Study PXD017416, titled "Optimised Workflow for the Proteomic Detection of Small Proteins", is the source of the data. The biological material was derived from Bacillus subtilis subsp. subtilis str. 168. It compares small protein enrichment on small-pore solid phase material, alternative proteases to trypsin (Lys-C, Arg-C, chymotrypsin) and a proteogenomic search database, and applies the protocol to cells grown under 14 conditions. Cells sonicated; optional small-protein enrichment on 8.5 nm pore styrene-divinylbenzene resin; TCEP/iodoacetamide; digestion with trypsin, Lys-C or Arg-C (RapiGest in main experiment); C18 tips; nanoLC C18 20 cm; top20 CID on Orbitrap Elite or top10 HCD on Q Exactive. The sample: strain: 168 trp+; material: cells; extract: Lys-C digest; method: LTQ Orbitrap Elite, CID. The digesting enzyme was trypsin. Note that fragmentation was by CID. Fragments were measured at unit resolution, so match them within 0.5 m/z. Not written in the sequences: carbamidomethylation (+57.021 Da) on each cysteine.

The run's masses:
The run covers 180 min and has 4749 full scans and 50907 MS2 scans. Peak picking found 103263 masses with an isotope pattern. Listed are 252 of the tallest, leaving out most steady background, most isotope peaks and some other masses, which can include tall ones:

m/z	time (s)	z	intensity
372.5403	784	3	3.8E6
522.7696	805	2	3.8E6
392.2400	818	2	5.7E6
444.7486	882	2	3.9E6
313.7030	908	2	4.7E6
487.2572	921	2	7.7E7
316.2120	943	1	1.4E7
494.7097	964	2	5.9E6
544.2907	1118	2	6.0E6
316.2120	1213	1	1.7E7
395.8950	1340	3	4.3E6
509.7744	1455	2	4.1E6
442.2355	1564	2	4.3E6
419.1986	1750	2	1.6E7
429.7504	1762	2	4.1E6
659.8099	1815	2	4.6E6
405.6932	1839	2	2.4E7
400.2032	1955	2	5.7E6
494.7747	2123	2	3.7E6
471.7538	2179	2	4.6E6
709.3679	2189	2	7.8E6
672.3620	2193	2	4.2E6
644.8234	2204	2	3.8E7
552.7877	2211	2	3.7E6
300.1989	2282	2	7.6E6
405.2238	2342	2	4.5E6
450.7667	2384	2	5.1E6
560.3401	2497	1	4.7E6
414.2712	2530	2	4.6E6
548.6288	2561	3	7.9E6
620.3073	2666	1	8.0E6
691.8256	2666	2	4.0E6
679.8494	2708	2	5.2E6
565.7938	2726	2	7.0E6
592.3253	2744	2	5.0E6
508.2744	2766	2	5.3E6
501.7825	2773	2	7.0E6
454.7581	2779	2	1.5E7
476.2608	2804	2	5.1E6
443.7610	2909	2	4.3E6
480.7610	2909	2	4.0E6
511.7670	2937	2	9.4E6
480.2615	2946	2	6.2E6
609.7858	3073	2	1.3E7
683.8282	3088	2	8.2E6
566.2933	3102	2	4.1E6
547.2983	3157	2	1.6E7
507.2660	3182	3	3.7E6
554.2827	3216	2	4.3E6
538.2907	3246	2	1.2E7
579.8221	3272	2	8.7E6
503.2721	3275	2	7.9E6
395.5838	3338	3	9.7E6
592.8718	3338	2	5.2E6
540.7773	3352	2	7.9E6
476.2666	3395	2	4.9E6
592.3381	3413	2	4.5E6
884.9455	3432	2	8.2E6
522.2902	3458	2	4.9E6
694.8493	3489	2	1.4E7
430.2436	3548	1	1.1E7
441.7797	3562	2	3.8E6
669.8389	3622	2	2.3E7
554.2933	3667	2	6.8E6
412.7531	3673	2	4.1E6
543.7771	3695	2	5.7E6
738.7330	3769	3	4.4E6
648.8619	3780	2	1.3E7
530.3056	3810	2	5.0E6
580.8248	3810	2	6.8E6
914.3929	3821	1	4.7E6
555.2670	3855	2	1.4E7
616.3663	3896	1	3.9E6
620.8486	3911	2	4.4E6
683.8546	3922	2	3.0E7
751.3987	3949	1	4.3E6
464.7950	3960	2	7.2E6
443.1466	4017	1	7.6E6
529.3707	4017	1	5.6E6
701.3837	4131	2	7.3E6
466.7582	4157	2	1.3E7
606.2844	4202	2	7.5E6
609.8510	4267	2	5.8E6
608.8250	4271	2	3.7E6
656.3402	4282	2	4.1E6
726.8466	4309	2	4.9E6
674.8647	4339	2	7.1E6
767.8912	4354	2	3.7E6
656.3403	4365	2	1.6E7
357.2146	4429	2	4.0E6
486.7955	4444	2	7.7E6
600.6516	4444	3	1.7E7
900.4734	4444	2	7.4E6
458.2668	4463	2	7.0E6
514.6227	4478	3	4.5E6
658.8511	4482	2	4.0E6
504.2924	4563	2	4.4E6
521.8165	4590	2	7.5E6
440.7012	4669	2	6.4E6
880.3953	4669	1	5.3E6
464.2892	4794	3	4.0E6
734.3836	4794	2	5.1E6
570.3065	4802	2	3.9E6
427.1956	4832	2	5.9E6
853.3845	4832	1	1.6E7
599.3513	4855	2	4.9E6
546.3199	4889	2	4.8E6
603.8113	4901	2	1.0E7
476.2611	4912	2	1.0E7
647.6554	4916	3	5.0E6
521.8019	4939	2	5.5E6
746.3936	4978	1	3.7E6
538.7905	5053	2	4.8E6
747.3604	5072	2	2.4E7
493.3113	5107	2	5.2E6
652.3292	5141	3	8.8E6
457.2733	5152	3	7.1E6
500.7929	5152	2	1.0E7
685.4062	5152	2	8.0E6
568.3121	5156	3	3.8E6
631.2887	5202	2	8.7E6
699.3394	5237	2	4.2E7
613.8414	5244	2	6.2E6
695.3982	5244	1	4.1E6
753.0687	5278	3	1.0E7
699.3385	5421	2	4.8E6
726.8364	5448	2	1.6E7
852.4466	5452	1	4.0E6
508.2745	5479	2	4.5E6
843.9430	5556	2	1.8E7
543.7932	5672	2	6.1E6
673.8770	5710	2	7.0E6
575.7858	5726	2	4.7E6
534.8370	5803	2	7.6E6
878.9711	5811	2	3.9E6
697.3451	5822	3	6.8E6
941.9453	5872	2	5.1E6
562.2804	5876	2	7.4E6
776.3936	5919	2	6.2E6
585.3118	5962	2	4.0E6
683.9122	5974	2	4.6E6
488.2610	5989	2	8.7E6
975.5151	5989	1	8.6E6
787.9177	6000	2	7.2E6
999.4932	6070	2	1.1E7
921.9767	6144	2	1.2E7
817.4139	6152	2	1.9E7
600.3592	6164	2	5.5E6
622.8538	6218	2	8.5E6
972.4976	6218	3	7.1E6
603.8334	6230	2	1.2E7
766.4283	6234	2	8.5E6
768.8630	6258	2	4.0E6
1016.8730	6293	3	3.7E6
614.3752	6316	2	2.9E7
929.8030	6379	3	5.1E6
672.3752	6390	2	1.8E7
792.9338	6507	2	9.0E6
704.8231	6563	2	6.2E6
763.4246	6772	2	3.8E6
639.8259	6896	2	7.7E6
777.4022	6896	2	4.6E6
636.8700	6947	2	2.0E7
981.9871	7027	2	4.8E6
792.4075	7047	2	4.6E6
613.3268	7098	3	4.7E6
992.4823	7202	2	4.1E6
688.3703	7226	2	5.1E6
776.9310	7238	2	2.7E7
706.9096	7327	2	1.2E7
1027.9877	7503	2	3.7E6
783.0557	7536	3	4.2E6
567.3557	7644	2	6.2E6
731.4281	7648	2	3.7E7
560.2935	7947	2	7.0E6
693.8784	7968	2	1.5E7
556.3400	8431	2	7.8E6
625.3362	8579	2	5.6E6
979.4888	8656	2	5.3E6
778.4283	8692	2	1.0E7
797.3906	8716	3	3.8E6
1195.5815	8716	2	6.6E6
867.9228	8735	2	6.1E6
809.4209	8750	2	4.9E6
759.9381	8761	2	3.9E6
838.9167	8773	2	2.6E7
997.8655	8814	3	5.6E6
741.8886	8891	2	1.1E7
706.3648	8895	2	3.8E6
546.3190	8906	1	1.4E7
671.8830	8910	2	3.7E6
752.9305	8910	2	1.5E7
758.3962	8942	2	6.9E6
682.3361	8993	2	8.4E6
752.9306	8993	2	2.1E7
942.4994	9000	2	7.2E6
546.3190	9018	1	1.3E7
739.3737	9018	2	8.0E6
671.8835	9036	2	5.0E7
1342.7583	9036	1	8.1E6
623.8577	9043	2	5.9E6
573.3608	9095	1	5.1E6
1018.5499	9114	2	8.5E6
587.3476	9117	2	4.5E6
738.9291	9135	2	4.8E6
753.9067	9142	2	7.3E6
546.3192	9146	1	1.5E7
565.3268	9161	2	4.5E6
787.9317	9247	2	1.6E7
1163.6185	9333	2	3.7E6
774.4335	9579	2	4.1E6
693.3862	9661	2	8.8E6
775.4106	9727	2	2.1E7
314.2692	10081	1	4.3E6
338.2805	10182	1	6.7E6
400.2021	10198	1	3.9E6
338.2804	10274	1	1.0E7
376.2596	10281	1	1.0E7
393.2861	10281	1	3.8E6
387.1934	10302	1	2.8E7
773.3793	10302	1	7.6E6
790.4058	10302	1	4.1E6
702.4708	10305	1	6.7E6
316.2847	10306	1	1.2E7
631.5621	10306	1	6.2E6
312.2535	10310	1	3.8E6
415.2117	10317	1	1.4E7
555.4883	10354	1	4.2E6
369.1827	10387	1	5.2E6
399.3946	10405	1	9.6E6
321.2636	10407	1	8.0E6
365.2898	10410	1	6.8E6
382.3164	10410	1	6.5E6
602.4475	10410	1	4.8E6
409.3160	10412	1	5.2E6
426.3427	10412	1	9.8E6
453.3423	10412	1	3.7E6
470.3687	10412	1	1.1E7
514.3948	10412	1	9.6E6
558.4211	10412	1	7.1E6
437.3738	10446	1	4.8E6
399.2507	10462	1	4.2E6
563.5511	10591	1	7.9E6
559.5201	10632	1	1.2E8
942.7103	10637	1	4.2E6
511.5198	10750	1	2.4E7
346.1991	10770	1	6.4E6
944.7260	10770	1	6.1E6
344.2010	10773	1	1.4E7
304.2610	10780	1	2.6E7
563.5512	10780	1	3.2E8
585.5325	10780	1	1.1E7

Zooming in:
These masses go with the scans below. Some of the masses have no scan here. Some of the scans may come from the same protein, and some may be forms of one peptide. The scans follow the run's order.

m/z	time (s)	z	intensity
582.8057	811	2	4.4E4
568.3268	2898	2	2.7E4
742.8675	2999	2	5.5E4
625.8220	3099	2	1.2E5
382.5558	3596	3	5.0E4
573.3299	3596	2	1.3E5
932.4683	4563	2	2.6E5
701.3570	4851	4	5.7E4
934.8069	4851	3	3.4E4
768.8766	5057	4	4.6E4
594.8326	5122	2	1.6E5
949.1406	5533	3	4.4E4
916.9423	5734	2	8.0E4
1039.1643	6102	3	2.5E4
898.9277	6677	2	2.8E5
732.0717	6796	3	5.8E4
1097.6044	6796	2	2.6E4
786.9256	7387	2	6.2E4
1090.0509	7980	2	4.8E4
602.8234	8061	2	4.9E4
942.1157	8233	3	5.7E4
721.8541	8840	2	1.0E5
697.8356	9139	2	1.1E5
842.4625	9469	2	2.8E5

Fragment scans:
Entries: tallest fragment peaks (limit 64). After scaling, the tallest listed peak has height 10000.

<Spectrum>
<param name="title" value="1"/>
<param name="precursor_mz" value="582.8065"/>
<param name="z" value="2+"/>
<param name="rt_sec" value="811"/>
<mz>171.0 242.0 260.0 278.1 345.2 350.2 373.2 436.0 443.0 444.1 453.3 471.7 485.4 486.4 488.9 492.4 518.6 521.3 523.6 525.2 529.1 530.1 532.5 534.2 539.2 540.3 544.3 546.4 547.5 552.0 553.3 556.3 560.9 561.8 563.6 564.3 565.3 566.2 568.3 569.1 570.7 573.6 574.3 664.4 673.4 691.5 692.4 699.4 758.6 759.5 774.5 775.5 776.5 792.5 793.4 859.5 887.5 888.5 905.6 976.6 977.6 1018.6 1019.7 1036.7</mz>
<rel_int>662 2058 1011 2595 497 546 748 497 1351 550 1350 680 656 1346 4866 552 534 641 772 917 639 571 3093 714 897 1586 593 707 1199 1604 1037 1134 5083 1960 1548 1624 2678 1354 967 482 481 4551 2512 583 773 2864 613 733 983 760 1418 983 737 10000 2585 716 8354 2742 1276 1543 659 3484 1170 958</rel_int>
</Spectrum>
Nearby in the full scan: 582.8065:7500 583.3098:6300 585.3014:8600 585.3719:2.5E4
Peak assignments:
242.0,b_3-H2O+
278.1,y_2+
345.2,a_4+
373.2,b_4+
453.3,y_7++
488.9,y_8++
532.5,y_9++
546.4,y_4-NH3+
563.6,y_4+
573.6,prec-H2O++
673.4,y_5-H2O+
691.5,y_5+
692.4,y_5+ iso1
758.6,b_7+
774.5,y_6-H2O+
792.5,y_6+
793.4,y_6+ iso1
859.5,a_8+
887.5,b_8+
888.5,b_8+ iso1
905.6,y_7+
976.6,y_8+
977.6,y_8+ iso1
1018.6,b_9+
1019.7,b_9+ iso1
First choice: TSAITQREMK
How sure: 99%
Competing matches: nothing close

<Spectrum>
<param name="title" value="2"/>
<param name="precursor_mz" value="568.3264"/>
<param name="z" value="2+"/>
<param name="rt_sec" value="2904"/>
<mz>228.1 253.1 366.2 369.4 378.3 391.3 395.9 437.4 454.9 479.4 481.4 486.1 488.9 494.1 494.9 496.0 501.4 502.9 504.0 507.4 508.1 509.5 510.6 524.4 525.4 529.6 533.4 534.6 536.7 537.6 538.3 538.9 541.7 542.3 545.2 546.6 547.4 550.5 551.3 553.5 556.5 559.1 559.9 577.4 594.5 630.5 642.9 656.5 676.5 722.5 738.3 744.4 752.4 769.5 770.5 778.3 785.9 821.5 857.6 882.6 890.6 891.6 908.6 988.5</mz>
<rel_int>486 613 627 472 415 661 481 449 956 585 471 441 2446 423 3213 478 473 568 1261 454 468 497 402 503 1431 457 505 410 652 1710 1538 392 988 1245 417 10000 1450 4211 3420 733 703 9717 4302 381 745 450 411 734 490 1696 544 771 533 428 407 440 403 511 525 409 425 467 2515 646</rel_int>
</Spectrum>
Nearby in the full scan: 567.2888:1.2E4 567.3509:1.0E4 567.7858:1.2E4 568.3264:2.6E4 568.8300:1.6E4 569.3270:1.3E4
Peak assignments:
228.1,b_2+
454.9,y_7++
481.4,y_3+
524.4,b_5-H2O+
525.4,b_5-NH3+
542.3,b_5+
559.1,prec-H2O++
577.4,y_4-NH3+
594.5,y_4+
722.5,y_5+
821.5,y_6+
890.6,y_7-H2O+
891.6,y_7-NH3+
908.6,y_7+
First choice: LNSVQLK[+43.0058]YK
How sure: 80%
Competing matches: LNSVQLKYK[+43.0058], 10%
Positional isomers that this scan does not fully resolve.

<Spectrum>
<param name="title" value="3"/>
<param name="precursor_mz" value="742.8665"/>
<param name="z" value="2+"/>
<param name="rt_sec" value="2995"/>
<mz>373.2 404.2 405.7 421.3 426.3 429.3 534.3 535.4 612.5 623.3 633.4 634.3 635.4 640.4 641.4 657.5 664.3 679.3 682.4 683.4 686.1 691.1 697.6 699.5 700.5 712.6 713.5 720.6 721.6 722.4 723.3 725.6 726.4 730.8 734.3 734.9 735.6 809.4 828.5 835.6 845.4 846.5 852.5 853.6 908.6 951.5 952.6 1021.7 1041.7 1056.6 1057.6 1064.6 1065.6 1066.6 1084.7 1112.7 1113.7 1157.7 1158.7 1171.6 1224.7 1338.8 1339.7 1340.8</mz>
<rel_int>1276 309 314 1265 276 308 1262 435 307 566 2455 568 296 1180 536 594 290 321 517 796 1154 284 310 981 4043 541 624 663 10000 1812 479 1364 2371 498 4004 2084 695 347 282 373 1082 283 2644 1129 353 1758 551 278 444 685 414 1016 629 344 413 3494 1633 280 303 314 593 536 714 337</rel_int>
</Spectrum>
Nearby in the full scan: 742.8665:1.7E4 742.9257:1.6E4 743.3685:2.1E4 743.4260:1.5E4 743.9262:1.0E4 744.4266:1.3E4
Peak assignments:
404.2,y_3-NH3+
421.3,y_3+
429.3,b_4+
534.3,y_4+
535.4,y_4+ iso1
633.4,y_5+
634.3,y_5+ iso1
640.4,b_6+
641.4,b_6+ iso1
657.5,y_11++
686.1,y_12++
734.3,prec-H2O++
828.5,y_7-NH3+
845.4,y_7+
846.5,y_7+ iso1
852.5,b_8+
853.6,b_8+ iso1
951.5,b_9+
952.6,b_9+ iso1
1056.6,y_9+
1057.6,y_9+ iso1
1064.6,b_10+
1065.6,b_10+ iso1
1157.7,y_10+
1224.7,b_11+
1338.8,b_12+
First choice: [+43.0058]-AGRTPNPDVLCNK
How sure: 75%
Competing matches: nothing close

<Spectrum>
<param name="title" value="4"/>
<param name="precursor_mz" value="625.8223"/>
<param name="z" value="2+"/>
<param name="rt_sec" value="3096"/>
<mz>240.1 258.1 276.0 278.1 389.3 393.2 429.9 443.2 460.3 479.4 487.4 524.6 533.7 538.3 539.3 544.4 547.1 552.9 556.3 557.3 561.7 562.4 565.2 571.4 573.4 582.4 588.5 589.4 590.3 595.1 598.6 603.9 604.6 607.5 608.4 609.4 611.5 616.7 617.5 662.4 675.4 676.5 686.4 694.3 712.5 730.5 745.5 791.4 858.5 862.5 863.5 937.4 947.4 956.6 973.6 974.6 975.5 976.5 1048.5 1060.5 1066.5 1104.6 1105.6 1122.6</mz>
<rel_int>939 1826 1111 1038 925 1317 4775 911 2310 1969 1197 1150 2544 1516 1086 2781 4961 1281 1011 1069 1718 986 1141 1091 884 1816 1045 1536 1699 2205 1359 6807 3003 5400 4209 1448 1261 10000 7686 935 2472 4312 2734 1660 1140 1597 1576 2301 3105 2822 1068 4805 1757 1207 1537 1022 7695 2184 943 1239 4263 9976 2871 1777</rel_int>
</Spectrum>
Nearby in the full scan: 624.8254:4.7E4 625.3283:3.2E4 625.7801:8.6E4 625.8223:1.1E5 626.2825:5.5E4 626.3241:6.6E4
Peak assignments:
276.0,y_2+
278.1,b_2+
389.3,y_3+
393.2,b_3+
429.9,y_7++
443.2,y_4-NH3+
460.3,y_4+
487.4,y_8++
571.4,y_5-H2O+
589.4,y_5+
616.7,prec-H2O++
662.4,b_5+
745.5,y_6+
791.4,b_6+
858.5,y_7+
862.5,b_7+
863.5,b_7+ iso1
973.6,y_8+
974.6,y_8+ iso1
975.5,b_8+
976.5,b_8+ iso1
1104.6,b_9+
1105.6,b_9+ iso1
First choice: YNDLREALEK
How sure: 99%
Competing matches: nothing close

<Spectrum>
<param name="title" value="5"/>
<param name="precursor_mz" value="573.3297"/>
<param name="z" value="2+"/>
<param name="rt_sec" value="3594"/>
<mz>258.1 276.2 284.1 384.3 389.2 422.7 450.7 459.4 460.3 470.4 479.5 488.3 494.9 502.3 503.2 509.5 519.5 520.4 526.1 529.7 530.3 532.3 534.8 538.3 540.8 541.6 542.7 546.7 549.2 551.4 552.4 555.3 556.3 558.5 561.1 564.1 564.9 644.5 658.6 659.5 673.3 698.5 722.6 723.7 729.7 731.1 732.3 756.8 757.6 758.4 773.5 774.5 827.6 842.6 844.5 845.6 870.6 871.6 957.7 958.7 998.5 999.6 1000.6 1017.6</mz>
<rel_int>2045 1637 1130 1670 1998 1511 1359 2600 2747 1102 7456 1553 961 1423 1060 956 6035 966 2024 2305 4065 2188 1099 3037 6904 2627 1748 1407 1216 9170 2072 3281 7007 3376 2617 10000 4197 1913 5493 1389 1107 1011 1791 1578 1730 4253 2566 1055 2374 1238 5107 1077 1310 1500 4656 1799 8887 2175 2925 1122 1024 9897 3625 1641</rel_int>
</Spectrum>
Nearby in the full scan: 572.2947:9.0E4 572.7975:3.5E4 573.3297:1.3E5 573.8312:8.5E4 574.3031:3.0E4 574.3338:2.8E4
Peak assignments:
276.2,y_2+
284.1,b_3-H2O+
389.2,y_3+
460.3,a_5+
470.4,b_5-H2O+ or y_8-H2O++
479.5,y_8++
488.3,b_5+
502.3,y_4+
564.1,prec-H2O++
644.5,b_6+
658.6,y_5+
659.5,y_5+ iso1
757.6,b_7+
758.4,b_7+ iso1
773.5,y_6+
774.5,y_6+ iso1
842.6,a_8+
844.5,y_7+
845.6,y_7+ iso1
870.6,b_8+
871.6,b_8+ iso1
957.7,y_8+
958.7,y_8+ iso1
999.6,b_9+
1000.6,b_9+ iso1
First choice: STLADRILEK
How sure: 99%
Competing matches: nothing close

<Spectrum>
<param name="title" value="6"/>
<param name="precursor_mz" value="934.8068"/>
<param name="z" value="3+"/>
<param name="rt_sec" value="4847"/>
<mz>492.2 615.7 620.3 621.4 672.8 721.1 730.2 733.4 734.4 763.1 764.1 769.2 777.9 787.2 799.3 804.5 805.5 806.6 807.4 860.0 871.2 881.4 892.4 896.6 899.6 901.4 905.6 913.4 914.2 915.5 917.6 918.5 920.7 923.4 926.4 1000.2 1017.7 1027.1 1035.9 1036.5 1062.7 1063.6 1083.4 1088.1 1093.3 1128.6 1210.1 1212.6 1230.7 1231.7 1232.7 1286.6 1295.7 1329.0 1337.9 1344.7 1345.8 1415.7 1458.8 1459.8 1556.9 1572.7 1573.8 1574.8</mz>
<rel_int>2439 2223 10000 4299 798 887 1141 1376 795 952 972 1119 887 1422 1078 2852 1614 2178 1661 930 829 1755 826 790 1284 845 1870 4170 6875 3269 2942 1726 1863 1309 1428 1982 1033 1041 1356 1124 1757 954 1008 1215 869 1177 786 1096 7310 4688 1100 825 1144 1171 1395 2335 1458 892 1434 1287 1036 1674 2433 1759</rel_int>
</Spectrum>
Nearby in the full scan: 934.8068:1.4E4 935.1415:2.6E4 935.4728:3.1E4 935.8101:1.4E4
Peak assignments:
620.3,y_5+
621.4,y_5+ iso1
672.8,y_12++
721.1,b_15-H2O++ or y_21+++
730.2,b_15++
733.4,y_6+
734.4,y_6+ iso1
777.9,b_16-H2O++
799.3,b_8+
804.5,y_7+
805.5,y_7+ iso1
871.2,b_18++
896.6,b_9-H2O+
915.5,y_8-H2O+
1000.2,b_20++
1062.7,y_9+
1063.6,y_9+ iso1
1128.6,b_11+
1212.6,b_12-NH3+ or y_11-H2O+
1230.7,y_11+
1231.7,y_11+ iso1
1329.0,b_26++
1344.7,y_12+
1345.8,y_12+ iso1
1415.7,y_13+
1458.8,b_15+
1459.8,b_15+ iso1
1572.7,b_16+
1573.8,y_15+
1574.8,y_15+ iso1
First choice: NVGDTRVGDTITSAANPAEEALPGYRK
How sure: 90%
Competing matches: nothing close

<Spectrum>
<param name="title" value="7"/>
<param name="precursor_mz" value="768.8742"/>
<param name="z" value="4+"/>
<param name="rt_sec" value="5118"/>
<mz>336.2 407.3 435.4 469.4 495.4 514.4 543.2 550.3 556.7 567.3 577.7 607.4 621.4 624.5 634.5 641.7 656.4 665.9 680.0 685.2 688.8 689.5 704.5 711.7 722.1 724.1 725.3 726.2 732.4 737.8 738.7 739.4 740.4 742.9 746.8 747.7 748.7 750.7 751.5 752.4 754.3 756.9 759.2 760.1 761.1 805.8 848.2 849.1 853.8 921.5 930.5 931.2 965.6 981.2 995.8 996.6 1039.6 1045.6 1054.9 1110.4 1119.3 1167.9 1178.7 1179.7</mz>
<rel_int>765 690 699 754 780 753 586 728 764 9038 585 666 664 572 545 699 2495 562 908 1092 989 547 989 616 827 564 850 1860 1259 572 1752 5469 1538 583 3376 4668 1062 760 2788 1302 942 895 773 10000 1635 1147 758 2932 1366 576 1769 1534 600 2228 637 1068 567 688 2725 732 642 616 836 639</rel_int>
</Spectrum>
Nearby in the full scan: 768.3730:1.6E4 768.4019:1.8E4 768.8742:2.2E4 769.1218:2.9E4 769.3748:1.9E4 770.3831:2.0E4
Peak assignments:
514.4,b_4+
577.7,y_9++
607.4,b_11++
685.2,y_11++
688.8,b_12++
732.4,b_13++
739.4,b_7+
740.4,b_7+ iso1
746.8,y_18+++
805.8,y_13++
849.1,y_14++
853.8,y_22+++
930.5,y_15++
965.6,b_9+
981.2,y_16++
1039.6,y_8+
1054.9,y_17++
1119.3,y_18++
First choice: YHNVPGAPEFTYSIQTIDQSRETYQK
How sure: 99%
Competing matches: nothing close

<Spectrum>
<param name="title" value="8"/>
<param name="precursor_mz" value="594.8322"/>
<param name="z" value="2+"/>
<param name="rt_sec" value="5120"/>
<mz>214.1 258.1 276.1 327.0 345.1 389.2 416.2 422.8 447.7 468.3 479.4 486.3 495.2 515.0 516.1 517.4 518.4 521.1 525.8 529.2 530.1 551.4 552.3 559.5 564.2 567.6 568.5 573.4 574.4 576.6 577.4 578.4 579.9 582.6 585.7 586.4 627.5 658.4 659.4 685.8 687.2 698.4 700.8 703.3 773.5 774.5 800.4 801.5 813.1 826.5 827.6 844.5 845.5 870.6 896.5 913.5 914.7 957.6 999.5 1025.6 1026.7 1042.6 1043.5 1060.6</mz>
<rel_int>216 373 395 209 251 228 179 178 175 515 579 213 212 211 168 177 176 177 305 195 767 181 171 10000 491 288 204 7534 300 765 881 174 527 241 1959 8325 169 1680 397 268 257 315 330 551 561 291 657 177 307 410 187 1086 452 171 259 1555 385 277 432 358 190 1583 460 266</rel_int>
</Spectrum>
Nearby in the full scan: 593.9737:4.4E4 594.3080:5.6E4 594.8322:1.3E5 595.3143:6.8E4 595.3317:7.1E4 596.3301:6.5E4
Relative to scan 5, this peptide measures about 43.00 Da heavier. The peaks in common include scan 5's y_2+, y_3+, y_5+, y_6+, y_7+, y_8+ and y_8++. Shifted by that mass: scan 5's b_6+ to 687.2, b_7+ to 800.4, b_8+ to 913.5, b_9+ to 1042.6.
Peak assignments:
214.1,b_2-H2O+
258.1,y_2-H2O+
276.1,y_2+
345.1,b_3+
389.2,y_3+
416.2,b_4+
479.4,y_8++
585.7,prec-H2O++
658.4,y_5+
687.2,b_6+
773.5,y_6+
774.5,y_6+ iso1
800.4,b_7+
801.5,b_7+ iso1
826.5,y_7-H2O+
844.5,y_7+
845.5,y_7+ iso1
896.5,b_8-NH3+
913.5,b_8+
914.7,b_8+ iso1
957.6,y_8+
1025.6,b_9-NH3+
1026.7,b_9-NH3+ iso1
1042.6,b_9+
1043.5,b_9+ iso1
First choice: [+43.0058]-STLADRILEK
How sure: 85%
Competing matches: nothing close

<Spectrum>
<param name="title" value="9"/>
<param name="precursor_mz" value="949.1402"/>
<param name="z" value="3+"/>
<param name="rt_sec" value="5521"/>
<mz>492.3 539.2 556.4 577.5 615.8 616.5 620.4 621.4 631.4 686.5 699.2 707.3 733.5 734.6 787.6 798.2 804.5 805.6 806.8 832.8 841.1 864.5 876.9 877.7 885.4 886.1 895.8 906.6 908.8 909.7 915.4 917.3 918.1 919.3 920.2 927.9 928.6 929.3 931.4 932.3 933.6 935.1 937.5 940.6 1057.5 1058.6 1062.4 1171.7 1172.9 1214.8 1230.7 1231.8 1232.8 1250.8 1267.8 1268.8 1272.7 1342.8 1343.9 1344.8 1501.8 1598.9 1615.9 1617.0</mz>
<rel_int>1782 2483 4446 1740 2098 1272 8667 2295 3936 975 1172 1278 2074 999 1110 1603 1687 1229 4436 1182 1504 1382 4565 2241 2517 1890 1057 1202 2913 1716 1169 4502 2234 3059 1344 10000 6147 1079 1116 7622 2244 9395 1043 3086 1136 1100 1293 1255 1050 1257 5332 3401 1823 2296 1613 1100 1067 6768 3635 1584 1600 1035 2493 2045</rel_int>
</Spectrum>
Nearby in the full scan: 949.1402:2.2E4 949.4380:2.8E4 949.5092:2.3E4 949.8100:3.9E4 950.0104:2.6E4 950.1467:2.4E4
Peak assignments:
620.4,y_5+
621.4,y_5+ iso1
686.5,b_6+
733.5,y_6+
734.6,y_6+ iso1
787.6,y_15++
804.5,y_7+
806.8,y_23+++
1062.4,y_9+
1171.7,b_11+
1172.9,b_11+ iso1
1230.7,y_11+
1231.8,y_11+ iso1
1272.7,b_12+
1501.8,b_15+
1615.9,b_16+
1617.0,b_16+ iso1
First choice: [+43.0058]-NVGDTRVGDTITSAANPAEEALPGYRK
How sure: 30%
Competing matches: nothing close

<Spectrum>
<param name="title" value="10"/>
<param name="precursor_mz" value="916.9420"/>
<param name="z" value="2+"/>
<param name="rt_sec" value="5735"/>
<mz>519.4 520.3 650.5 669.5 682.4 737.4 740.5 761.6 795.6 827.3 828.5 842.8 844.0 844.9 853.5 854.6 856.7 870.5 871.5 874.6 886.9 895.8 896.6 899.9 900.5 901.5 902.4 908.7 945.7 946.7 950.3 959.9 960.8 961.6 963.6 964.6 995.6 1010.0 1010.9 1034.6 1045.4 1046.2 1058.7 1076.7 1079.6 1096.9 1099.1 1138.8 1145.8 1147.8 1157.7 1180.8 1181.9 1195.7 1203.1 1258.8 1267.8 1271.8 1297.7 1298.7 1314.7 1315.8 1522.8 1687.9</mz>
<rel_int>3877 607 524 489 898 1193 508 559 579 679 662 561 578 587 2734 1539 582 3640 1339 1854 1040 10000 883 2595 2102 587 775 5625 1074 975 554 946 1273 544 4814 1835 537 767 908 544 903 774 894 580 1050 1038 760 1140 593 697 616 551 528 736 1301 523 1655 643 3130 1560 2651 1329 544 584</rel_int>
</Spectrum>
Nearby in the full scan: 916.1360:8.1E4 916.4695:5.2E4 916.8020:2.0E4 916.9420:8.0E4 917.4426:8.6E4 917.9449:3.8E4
Peak assignments:
519.4,y_4+
520.3,y_4+ iso1
650.5,y_5+
669.5,b_5-NH3+
737.4,y_6+
740.5,b_6-NH3+
844.0,b_14++
853.5,b_7-NH3+
854.6,b_7-NH3+ iso1
870.5,b_7+
871.5,b_7+ iso1
963.6,y_8+
964.6,y_8+ iso1
1058.7,y_9-H2O+
1076.7,y_9+
1079.6,b_9-NH3+
1147.8,y_10+
1258.8,y_11-H2O+
1297.7,b_11-NH3+
1298.7,b_11-NH3+ iso1
1314.7,b_11+
1522.8,b_13-NH3+
First choice: [+43.0058]-RWNGEALPESMPQFK
How sure: 75%
Competing matches: nothing close

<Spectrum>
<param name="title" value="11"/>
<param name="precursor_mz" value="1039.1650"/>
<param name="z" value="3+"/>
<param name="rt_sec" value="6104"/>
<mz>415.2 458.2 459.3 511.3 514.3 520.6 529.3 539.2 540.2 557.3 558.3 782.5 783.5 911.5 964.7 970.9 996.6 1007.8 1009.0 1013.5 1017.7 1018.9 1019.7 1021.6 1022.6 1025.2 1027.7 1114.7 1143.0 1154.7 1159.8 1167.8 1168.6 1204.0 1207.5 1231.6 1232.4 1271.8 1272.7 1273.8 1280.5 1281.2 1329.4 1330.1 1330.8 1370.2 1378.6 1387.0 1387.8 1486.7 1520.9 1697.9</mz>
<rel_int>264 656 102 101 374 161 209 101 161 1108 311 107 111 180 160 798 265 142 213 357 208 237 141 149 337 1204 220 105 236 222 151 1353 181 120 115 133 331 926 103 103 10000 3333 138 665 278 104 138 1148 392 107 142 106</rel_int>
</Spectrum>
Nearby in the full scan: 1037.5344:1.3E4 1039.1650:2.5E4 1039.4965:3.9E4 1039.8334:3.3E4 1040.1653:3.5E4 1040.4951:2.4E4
Peak assignments:
458.2,b_3+
459.3,b_3+ iso1
529.3,a_4+
557.3,b_4+
558.3,b_4+ iso1
1022.6,y_8-NH3+
1154.7,y_9+
1167.8,y_19++
1280.5,y_22++
1330.1,y_23++
1330.8,b_23-H2O++
1387.0,y_24++
First choice: [+43.0058]-YHNVPGAPEFTYSIQTIDQSRETYQK
How sure: 35%
Competing matches: nothing close

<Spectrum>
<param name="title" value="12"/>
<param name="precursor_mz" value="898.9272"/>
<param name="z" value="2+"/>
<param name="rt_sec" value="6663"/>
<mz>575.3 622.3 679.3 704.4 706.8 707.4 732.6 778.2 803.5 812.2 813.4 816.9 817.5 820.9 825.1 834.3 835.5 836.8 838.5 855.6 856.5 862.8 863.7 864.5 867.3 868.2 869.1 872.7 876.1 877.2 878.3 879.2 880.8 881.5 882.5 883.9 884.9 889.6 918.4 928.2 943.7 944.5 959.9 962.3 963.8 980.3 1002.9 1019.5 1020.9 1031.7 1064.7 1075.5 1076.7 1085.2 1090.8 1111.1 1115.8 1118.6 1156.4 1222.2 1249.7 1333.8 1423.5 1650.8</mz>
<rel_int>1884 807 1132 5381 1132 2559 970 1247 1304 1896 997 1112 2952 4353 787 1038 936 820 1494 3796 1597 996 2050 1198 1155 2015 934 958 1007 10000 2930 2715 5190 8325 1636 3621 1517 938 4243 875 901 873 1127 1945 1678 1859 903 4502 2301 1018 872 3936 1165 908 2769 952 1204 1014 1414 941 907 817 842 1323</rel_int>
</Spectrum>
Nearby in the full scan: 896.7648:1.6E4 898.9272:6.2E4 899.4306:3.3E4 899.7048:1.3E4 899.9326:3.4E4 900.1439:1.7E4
Peak assignments: no ion series assigned
First choice: no peptide assigned

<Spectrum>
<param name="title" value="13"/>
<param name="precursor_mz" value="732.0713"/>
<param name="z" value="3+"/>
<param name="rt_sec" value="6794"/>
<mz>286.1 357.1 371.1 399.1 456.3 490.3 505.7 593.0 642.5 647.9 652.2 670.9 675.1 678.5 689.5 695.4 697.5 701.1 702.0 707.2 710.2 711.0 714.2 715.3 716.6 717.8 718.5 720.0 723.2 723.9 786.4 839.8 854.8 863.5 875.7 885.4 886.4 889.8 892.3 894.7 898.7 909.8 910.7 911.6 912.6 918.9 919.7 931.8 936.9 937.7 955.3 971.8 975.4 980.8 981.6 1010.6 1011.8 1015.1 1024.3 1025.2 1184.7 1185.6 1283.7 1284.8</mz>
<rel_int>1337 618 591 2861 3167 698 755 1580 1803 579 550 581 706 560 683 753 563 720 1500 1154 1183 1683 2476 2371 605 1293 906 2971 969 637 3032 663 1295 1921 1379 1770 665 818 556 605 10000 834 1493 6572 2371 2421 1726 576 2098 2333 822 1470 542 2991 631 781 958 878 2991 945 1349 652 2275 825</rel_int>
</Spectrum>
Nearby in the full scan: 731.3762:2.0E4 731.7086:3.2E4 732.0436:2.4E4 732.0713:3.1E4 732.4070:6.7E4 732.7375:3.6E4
Peak assignments:
286.1,b_2+
371.1,a_3+
399.1,b_3+
456.3,y_9++
505.7,y_10++
593.0,b_9++
642.5,b_10++
652.2,b_5+
839.8,b_14++
875.7,b_15++
898.7,y_16++
911.6,y_9+
912.6,y_9+ iso1
931.8,b_16++
955.3,y_17++
1010.6,y_10+
1011.8,y_18++
1024.3,b_18++
1184.7,b_9+
1185.6,b_9+ iso1
1283.7,b_10+
1284.8,b_10+ iso1
First choice: [+43.0058]-ELIPRQQFEVPVQAAIGQK
How sure: 90%
Competing matches: nothing close

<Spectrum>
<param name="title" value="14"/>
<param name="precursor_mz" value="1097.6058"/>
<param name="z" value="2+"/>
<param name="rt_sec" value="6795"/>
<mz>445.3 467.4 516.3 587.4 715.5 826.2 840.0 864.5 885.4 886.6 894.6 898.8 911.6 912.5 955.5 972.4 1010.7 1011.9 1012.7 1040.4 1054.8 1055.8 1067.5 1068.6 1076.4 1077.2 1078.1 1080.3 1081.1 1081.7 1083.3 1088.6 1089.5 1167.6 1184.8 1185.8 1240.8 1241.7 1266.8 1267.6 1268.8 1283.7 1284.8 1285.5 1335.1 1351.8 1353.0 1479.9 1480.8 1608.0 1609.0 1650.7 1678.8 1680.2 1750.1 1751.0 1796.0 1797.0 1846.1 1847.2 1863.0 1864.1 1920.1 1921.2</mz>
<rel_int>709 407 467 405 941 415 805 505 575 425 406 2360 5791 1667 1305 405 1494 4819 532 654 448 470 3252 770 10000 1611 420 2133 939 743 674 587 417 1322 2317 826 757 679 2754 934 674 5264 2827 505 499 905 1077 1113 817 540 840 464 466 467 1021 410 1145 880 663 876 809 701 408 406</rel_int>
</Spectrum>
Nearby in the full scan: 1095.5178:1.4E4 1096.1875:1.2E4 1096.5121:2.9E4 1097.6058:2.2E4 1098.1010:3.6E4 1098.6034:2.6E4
The same neutral mass as scan 13, in a different charge state and at about the same time. Shared peaks include that scan's b_9+, b_10+, b_14++, y_9+, y_10+, y_16++, y_17++ and y_18++.
Peak assignments:
445.3,y_4+
516.3,y_5+
587.4,y_6+
715.5,y_7+
840.0,b_14++
894.6,y_9-NH3+
898.8,y_16++
911.6,y_9+
912.5,y_9+ iso1
955.5,y_17++
1010.7,y_10+
1011.9,y_18++
1055.8,b_8+
1088.6,prec-H2O++
1167.6,b_9-NH3+
1184.8,b_9+
1185.8,b_9+ iso1
1266.8,b_10-NH3+
1267.6,b_10-NH3+ iso1
1283.7,b_10+
1284.8,b_10+ iso1
1479.9,b_12+
1480.8,b_12+ iso1
1608.0,b_13+
1678.8,b_14+
1750.1,b_15+
1751.0,b_15+ iso1
1796.0,y_16+
1797.0,y_16+ iso1
1846.1,b_16-NH3+
1847.2,b_16-NH3+ iso1
1863.0,b_16+
1864.1,b_16+ iso1
1920.1,b_17+
1921.2,b_17+ iso1
First choice: [+43.0058]-ELIPRQQFEVPVQAAIGQK
How sure: 85%
Competing matches: nothing close

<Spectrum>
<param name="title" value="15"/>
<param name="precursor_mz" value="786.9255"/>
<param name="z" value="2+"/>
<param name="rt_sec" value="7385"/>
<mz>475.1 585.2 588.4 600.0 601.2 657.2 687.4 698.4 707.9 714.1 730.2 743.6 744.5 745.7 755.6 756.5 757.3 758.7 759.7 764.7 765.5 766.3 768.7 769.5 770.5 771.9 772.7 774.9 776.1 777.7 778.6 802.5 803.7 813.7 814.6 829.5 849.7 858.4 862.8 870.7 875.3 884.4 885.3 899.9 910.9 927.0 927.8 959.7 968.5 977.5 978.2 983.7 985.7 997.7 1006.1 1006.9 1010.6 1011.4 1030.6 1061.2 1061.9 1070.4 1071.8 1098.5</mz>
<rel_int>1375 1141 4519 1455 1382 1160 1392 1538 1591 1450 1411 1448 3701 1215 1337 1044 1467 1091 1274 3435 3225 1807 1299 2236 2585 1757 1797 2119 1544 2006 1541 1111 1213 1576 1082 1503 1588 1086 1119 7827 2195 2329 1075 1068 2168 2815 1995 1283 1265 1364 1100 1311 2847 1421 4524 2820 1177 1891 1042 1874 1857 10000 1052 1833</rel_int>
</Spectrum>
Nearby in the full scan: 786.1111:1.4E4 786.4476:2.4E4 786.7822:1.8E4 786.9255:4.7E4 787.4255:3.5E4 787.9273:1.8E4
Peak assignments: no ion series assigned
First choice: unknown

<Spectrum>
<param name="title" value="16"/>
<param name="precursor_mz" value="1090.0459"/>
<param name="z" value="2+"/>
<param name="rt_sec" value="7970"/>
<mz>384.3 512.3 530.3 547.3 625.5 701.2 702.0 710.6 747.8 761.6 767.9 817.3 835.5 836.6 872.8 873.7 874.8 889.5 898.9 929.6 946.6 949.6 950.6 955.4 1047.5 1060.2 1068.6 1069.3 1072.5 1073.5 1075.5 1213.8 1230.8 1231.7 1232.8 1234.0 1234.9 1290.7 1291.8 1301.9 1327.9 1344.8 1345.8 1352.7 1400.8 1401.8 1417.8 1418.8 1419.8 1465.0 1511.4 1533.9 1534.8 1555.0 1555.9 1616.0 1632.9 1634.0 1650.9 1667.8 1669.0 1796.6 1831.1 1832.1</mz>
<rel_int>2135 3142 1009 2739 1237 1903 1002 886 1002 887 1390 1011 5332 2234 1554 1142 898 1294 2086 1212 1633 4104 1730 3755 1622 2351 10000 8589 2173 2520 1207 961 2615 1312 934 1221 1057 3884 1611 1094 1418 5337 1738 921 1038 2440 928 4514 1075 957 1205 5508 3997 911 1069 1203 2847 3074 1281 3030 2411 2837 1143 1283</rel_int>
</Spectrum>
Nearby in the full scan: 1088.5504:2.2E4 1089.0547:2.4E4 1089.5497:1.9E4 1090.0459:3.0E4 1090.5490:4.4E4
Peak assignments:
384.3,b_3+
512.3,y_4+
530.3,b_4-NH3+
547.3,b_4+
625.5,y_5+
761.6,b_6+
817.3,y_14++
835.5,y_7+
836.6,y_7+ iso1
889.5,b_7+
929.6,b_8-NH3+
946.6,b_8+
949.6,y_8+
950.6,y_8+ iso1
955.4,y_16++
1075.5,b_9-H2O+
1230.8,b_10+
1231.7,b_10+ iso1
1290.7,y_11+
1291.8,y_11+ iso1
1344.8,b_11+
1345.8,b_11+ iso1
1400.8,y_12-H2O+
1401.8,y_12-NH3+
1418.8,y_12+
1419.8,y_12+ iso1
1533.9,y_13+
1534.8,y_13+ iso1
1555.0,b_13+
1555.9,b_13+ iso1
1632.9,y_14+
1634.0,y_14+ iso1
1650.9,b_14-NH3+
1667.8,b_14+
1669.0,b_14+ iso1
1831.1,b_15+
1832.1,b_15+ iso1
First choice: [+43.0058]-NILYVDQGFHNPLLYSDK
How sure: 70%
Competing matches: nothing close

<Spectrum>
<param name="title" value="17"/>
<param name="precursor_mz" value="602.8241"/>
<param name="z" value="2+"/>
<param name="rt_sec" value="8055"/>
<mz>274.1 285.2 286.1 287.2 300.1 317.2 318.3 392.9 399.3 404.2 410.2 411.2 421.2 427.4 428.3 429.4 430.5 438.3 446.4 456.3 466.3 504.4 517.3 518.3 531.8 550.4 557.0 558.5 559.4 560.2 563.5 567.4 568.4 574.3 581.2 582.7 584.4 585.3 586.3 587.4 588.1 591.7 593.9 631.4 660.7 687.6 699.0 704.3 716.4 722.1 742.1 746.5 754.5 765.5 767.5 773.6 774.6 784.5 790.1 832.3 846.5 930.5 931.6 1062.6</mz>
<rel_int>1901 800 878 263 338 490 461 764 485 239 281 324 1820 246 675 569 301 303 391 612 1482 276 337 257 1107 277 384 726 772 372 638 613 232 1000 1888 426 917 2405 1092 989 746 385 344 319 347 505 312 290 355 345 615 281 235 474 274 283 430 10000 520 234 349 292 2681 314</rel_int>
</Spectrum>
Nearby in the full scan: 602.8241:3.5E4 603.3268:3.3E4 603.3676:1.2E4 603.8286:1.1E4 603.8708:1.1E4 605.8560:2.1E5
Peak assignments:
274.1,b_2+
421.2,b_3+
466.3,y_8++
517.3,y_4+
531.8,y_9++
574.3,y_5+
631.4,b_5+
767.5,y_7-NH3+
784.5,y_7+
930.5,b_8+
931.6,y_8+
1062.6,y_9+
First choice: [+43.0058]-VMFPIGELQK
How sure: 85%
Competing matches: nothing close

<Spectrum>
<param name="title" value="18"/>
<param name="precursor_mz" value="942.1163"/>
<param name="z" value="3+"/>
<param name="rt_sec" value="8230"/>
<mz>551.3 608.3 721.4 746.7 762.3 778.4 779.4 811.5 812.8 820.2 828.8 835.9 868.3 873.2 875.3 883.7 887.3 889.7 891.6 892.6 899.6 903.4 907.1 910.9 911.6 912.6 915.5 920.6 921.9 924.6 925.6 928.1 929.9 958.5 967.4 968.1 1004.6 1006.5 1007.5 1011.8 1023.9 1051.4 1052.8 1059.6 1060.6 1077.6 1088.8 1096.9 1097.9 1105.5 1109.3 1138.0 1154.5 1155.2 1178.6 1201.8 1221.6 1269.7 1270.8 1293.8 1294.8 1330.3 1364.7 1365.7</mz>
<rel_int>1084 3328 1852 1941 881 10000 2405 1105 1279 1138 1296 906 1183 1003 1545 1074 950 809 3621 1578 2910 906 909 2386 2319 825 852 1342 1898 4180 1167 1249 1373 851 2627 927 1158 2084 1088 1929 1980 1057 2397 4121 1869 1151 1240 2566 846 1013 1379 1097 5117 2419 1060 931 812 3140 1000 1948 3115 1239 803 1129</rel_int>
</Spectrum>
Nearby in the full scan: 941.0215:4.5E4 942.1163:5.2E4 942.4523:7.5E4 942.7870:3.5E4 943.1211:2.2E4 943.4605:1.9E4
Peak assignments:
551.3,y_4+
608.3,y_5+
721.4,y_6+
778.4,y_7+
779.4,y_7+ iso1
883.7,y_16++
891.6,y_8+
892.6,y_8+ iso1
1004.6,y_9+
1052.8,b_18++
1059.6,b_8+
1060.6,b_8+ iso1
1109.3,b_19++
1269.7,b_10+
1270.8,b_10+ iso1
First choice: [+43.0058]-QVLFQDREPISYDDAIIGLGCEDK
How sure: 35%
Competing matches: nothing close

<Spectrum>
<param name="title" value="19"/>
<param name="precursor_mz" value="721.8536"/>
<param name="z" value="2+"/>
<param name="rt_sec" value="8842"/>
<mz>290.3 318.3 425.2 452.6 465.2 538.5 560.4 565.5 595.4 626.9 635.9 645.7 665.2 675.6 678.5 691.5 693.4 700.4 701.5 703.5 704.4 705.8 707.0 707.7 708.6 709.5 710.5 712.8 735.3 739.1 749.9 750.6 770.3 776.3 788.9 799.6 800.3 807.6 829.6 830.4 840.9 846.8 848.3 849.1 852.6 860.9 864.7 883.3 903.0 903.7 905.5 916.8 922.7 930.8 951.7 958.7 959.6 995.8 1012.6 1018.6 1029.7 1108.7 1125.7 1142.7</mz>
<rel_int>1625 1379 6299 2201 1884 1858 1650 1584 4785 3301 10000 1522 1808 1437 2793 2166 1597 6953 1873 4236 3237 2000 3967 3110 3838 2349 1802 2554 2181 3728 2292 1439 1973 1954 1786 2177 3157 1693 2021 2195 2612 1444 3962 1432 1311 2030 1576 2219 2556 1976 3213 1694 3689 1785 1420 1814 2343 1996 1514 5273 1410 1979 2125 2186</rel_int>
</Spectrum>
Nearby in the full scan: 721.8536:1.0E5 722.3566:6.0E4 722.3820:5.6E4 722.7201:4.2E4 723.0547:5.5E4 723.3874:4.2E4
Peak assignments:
425.2,y_3+
538.5,y_4+
595.4,y_5+
635.9,y_11++
691.5,y_6-NH3+
708.6,y_6+
712.8,prec-H2O++
735.3,b_6+
807.6,y_7+
830.4,b_7-H2O+
848.3,b_7+
905.5,b_8+
922.7,y_8+
1018.6,b_9+
1125.7,y_10-NH3+
1142.7,y_10+
First choice: [+43.0058]-EQGYDVIGIFMK
How sure: 90%
Competing matches: nothing close

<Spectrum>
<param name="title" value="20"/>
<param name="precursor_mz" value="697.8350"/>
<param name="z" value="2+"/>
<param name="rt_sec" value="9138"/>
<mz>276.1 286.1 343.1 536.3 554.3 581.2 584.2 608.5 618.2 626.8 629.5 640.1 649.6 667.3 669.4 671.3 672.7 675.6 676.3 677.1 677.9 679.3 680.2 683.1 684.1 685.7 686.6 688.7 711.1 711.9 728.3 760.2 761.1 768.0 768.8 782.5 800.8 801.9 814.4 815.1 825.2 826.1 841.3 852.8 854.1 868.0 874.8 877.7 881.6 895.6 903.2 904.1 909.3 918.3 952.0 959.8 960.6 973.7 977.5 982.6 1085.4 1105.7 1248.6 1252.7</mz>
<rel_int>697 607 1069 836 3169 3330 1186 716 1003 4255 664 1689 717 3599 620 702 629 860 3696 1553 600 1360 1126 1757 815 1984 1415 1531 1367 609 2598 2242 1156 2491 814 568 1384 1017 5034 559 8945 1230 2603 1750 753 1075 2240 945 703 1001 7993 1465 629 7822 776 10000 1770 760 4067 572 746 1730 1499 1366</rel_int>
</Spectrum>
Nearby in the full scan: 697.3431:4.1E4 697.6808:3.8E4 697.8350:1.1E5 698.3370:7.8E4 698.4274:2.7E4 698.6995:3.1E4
Peak assignments:
536.3,y_4-H2O+
554.3,y_4+
581.2,b_4+
626.8,y_9++
667.3,y_5+
688.7,prec-H2O++
728.3,b_5+
814.4,y_6+
841.3,b_6+
977.5,y_7+
1085.4,b_8+
1105.7,y_8+
1248.6,b_9+
1252.7,y_9+
First choice: [+43.0058]-VFQYFLDEYK
How sure: 85%
Competing matches: nothing close

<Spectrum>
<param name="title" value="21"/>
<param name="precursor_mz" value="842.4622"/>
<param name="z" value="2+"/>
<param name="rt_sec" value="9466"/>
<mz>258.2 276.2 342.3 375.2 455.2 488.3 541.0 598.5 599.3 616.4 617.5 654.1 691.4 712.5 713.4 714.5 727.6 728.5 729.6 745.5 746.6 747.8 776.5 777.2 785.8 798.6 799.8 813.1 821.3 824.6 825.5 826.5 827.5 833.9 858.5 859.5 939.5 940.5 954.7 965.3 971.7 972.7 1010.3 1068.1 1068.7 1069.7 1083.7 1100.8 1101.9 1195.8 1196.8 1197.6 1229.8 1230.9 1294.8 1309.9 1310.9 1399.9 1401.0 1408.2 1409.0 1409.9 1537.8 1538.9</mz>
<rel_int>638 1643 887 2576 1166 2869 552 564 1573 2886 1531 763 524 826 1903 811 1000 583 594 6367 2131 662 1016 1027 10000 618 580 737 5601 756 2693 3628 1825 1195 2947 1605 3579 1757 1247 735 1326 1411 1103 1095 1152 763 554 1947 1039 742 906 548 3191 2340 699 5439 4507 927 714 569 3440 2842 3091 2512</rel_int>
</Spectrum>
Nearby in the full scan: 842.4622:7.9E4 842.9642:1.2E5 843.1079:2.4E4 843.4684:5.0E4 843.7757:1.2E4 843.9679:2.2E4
Peak assignments:
258.2,y_2-H2O+
276.2,y_2+
342.3,b_4+
375.2,y_3+
455.2,b_5+
488.3,y_4+
598.5,y_5-H2O+
599.3,y_5-NH3+
616.4,y_5+
617.5,y_5+ iso1
691.4,y_12-H2O++
713.4,b_7+
714.5,b_7+ iso1
745.5,y_6+
746.6,y_6+ iso1
776.5,y_14-H2O++
785.8,y_14++
798.6,a_8+
826.5,b_8+
827.5,b_8+ iso1
858.5,y_7+
859.5,y_7+ iso1
939.5,b_9+
940.5,b_9+ iso1
954.7,y_8-NH3+
971.7,y_8+
1068.7,b_10+
1069.7,b_10+ iso1
1083.7,y_9-NH3+
1100.8,y_9+
1101.9,y_9+ iso1
1196.8,b_11+
1197.6,b_11+ iso1
1229.8,y_10+
1230.9,y_10+ iso1
1309.9,b_12+
1310.9,b_12+ iso1
1399.9,y_12+
1401.0,y_12+ iso1
1409.0,b_13+
1409.9,b_13+ iso1
1537.8,b_14+
1538.9,b_14+ iso1
First choice: [+43.0058]-AGIGIEEILEQIVEK
How sure: 90%
Competing matches: nothing close

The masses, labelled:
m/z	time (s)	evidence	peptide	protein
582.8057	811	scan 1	TSAITQREMK	lepA
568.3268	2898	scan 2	LNSVQLK[+43.0058]YK (site uncertain)	lepA
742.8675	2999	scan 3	[+43.0058]-AGRTPNPDVLCNK (uncertain)	mnmA, if the peptide is right
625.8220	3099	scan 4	YNDLREALEK	lepA
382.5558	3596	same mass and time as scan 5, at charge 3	STLADRILEK	lepA
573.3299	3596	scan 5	STLADRILEK	lepA
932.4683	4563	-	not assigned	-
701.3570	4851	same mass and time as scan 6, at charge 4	NVGDTRVGDTITSAANPAEEALPGYRK	lepA
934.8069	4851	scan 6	NVGDTRVGDTITSAANPAEEALPGYRK	lepA
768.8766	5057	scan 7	YHNVPGAPEFTYSIQTIDQSRETYQK	yutJ
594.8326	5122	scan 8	[+43.0058]-STLADRILEK	lepA
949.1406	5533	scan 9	[+43.0058]-NVGDTRVGDTITSAANPAEEALPGYRK (only a guess)	lepA, if the peptide is right
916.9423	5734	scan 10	[+43.0058]-RWNGEALPESMPQFK (uncertain)	yutJ, if the peptide is right
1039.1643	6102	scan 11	[+43.0058]-YHNVPGAPEFTYSIQTIDQSRETYQK (only a guess)	yutJ, if the peptide is right
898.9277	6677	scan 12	not assigned	-
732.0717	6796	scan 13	[+43.0058]-ELIPRQQFEVPVQAAIGQK	lepA
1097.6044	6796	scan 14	[+43.0058]-ELIPRQQFEVPVQAAIGQK	lepA
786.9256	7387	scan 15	not assigned	-
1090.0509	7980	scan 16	[+43.0058]-NILYVDQGFHNPLLYSDK (uncertain)	mnmA, if the peptide is right
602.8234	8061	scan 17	[+43.0058]-VMFPIGELQK	mnmA
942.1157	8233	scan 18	[+43.0058]-QVLFQDREPISYDDAIIGLGCEDK (only a guess)	yutJ, if the peptide is right
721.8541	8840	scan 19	[+43.0058]-EQGYDVIGIFMK	mnmA
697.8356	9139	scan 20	[+43.0058]-VFQYFLDEYK	mnmA
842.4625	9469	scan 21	[+43.0058]-AGIGIEEILEQIVEK	lepA

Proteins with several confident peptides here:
- Scans 1, 2, 4, 5, 6, 8, 13, 14 and 21: 7 peptides of Elongation factor 4 (lepA, P37949). These scans cover residues 28-47, 66-74, 175-189, 274-300, 317-326 and 528-546 of its 612 residues. Scan 9 may belong here too.
- Scans 17, 19 and 20: 3 peptides of tRNA-specific 2-thiouridylase MnmA (mnmA, O35020). These scans cover residues 29-40, 84-93 and 167-176 of its 371 residues. Scans 3 and 16 may belong here too.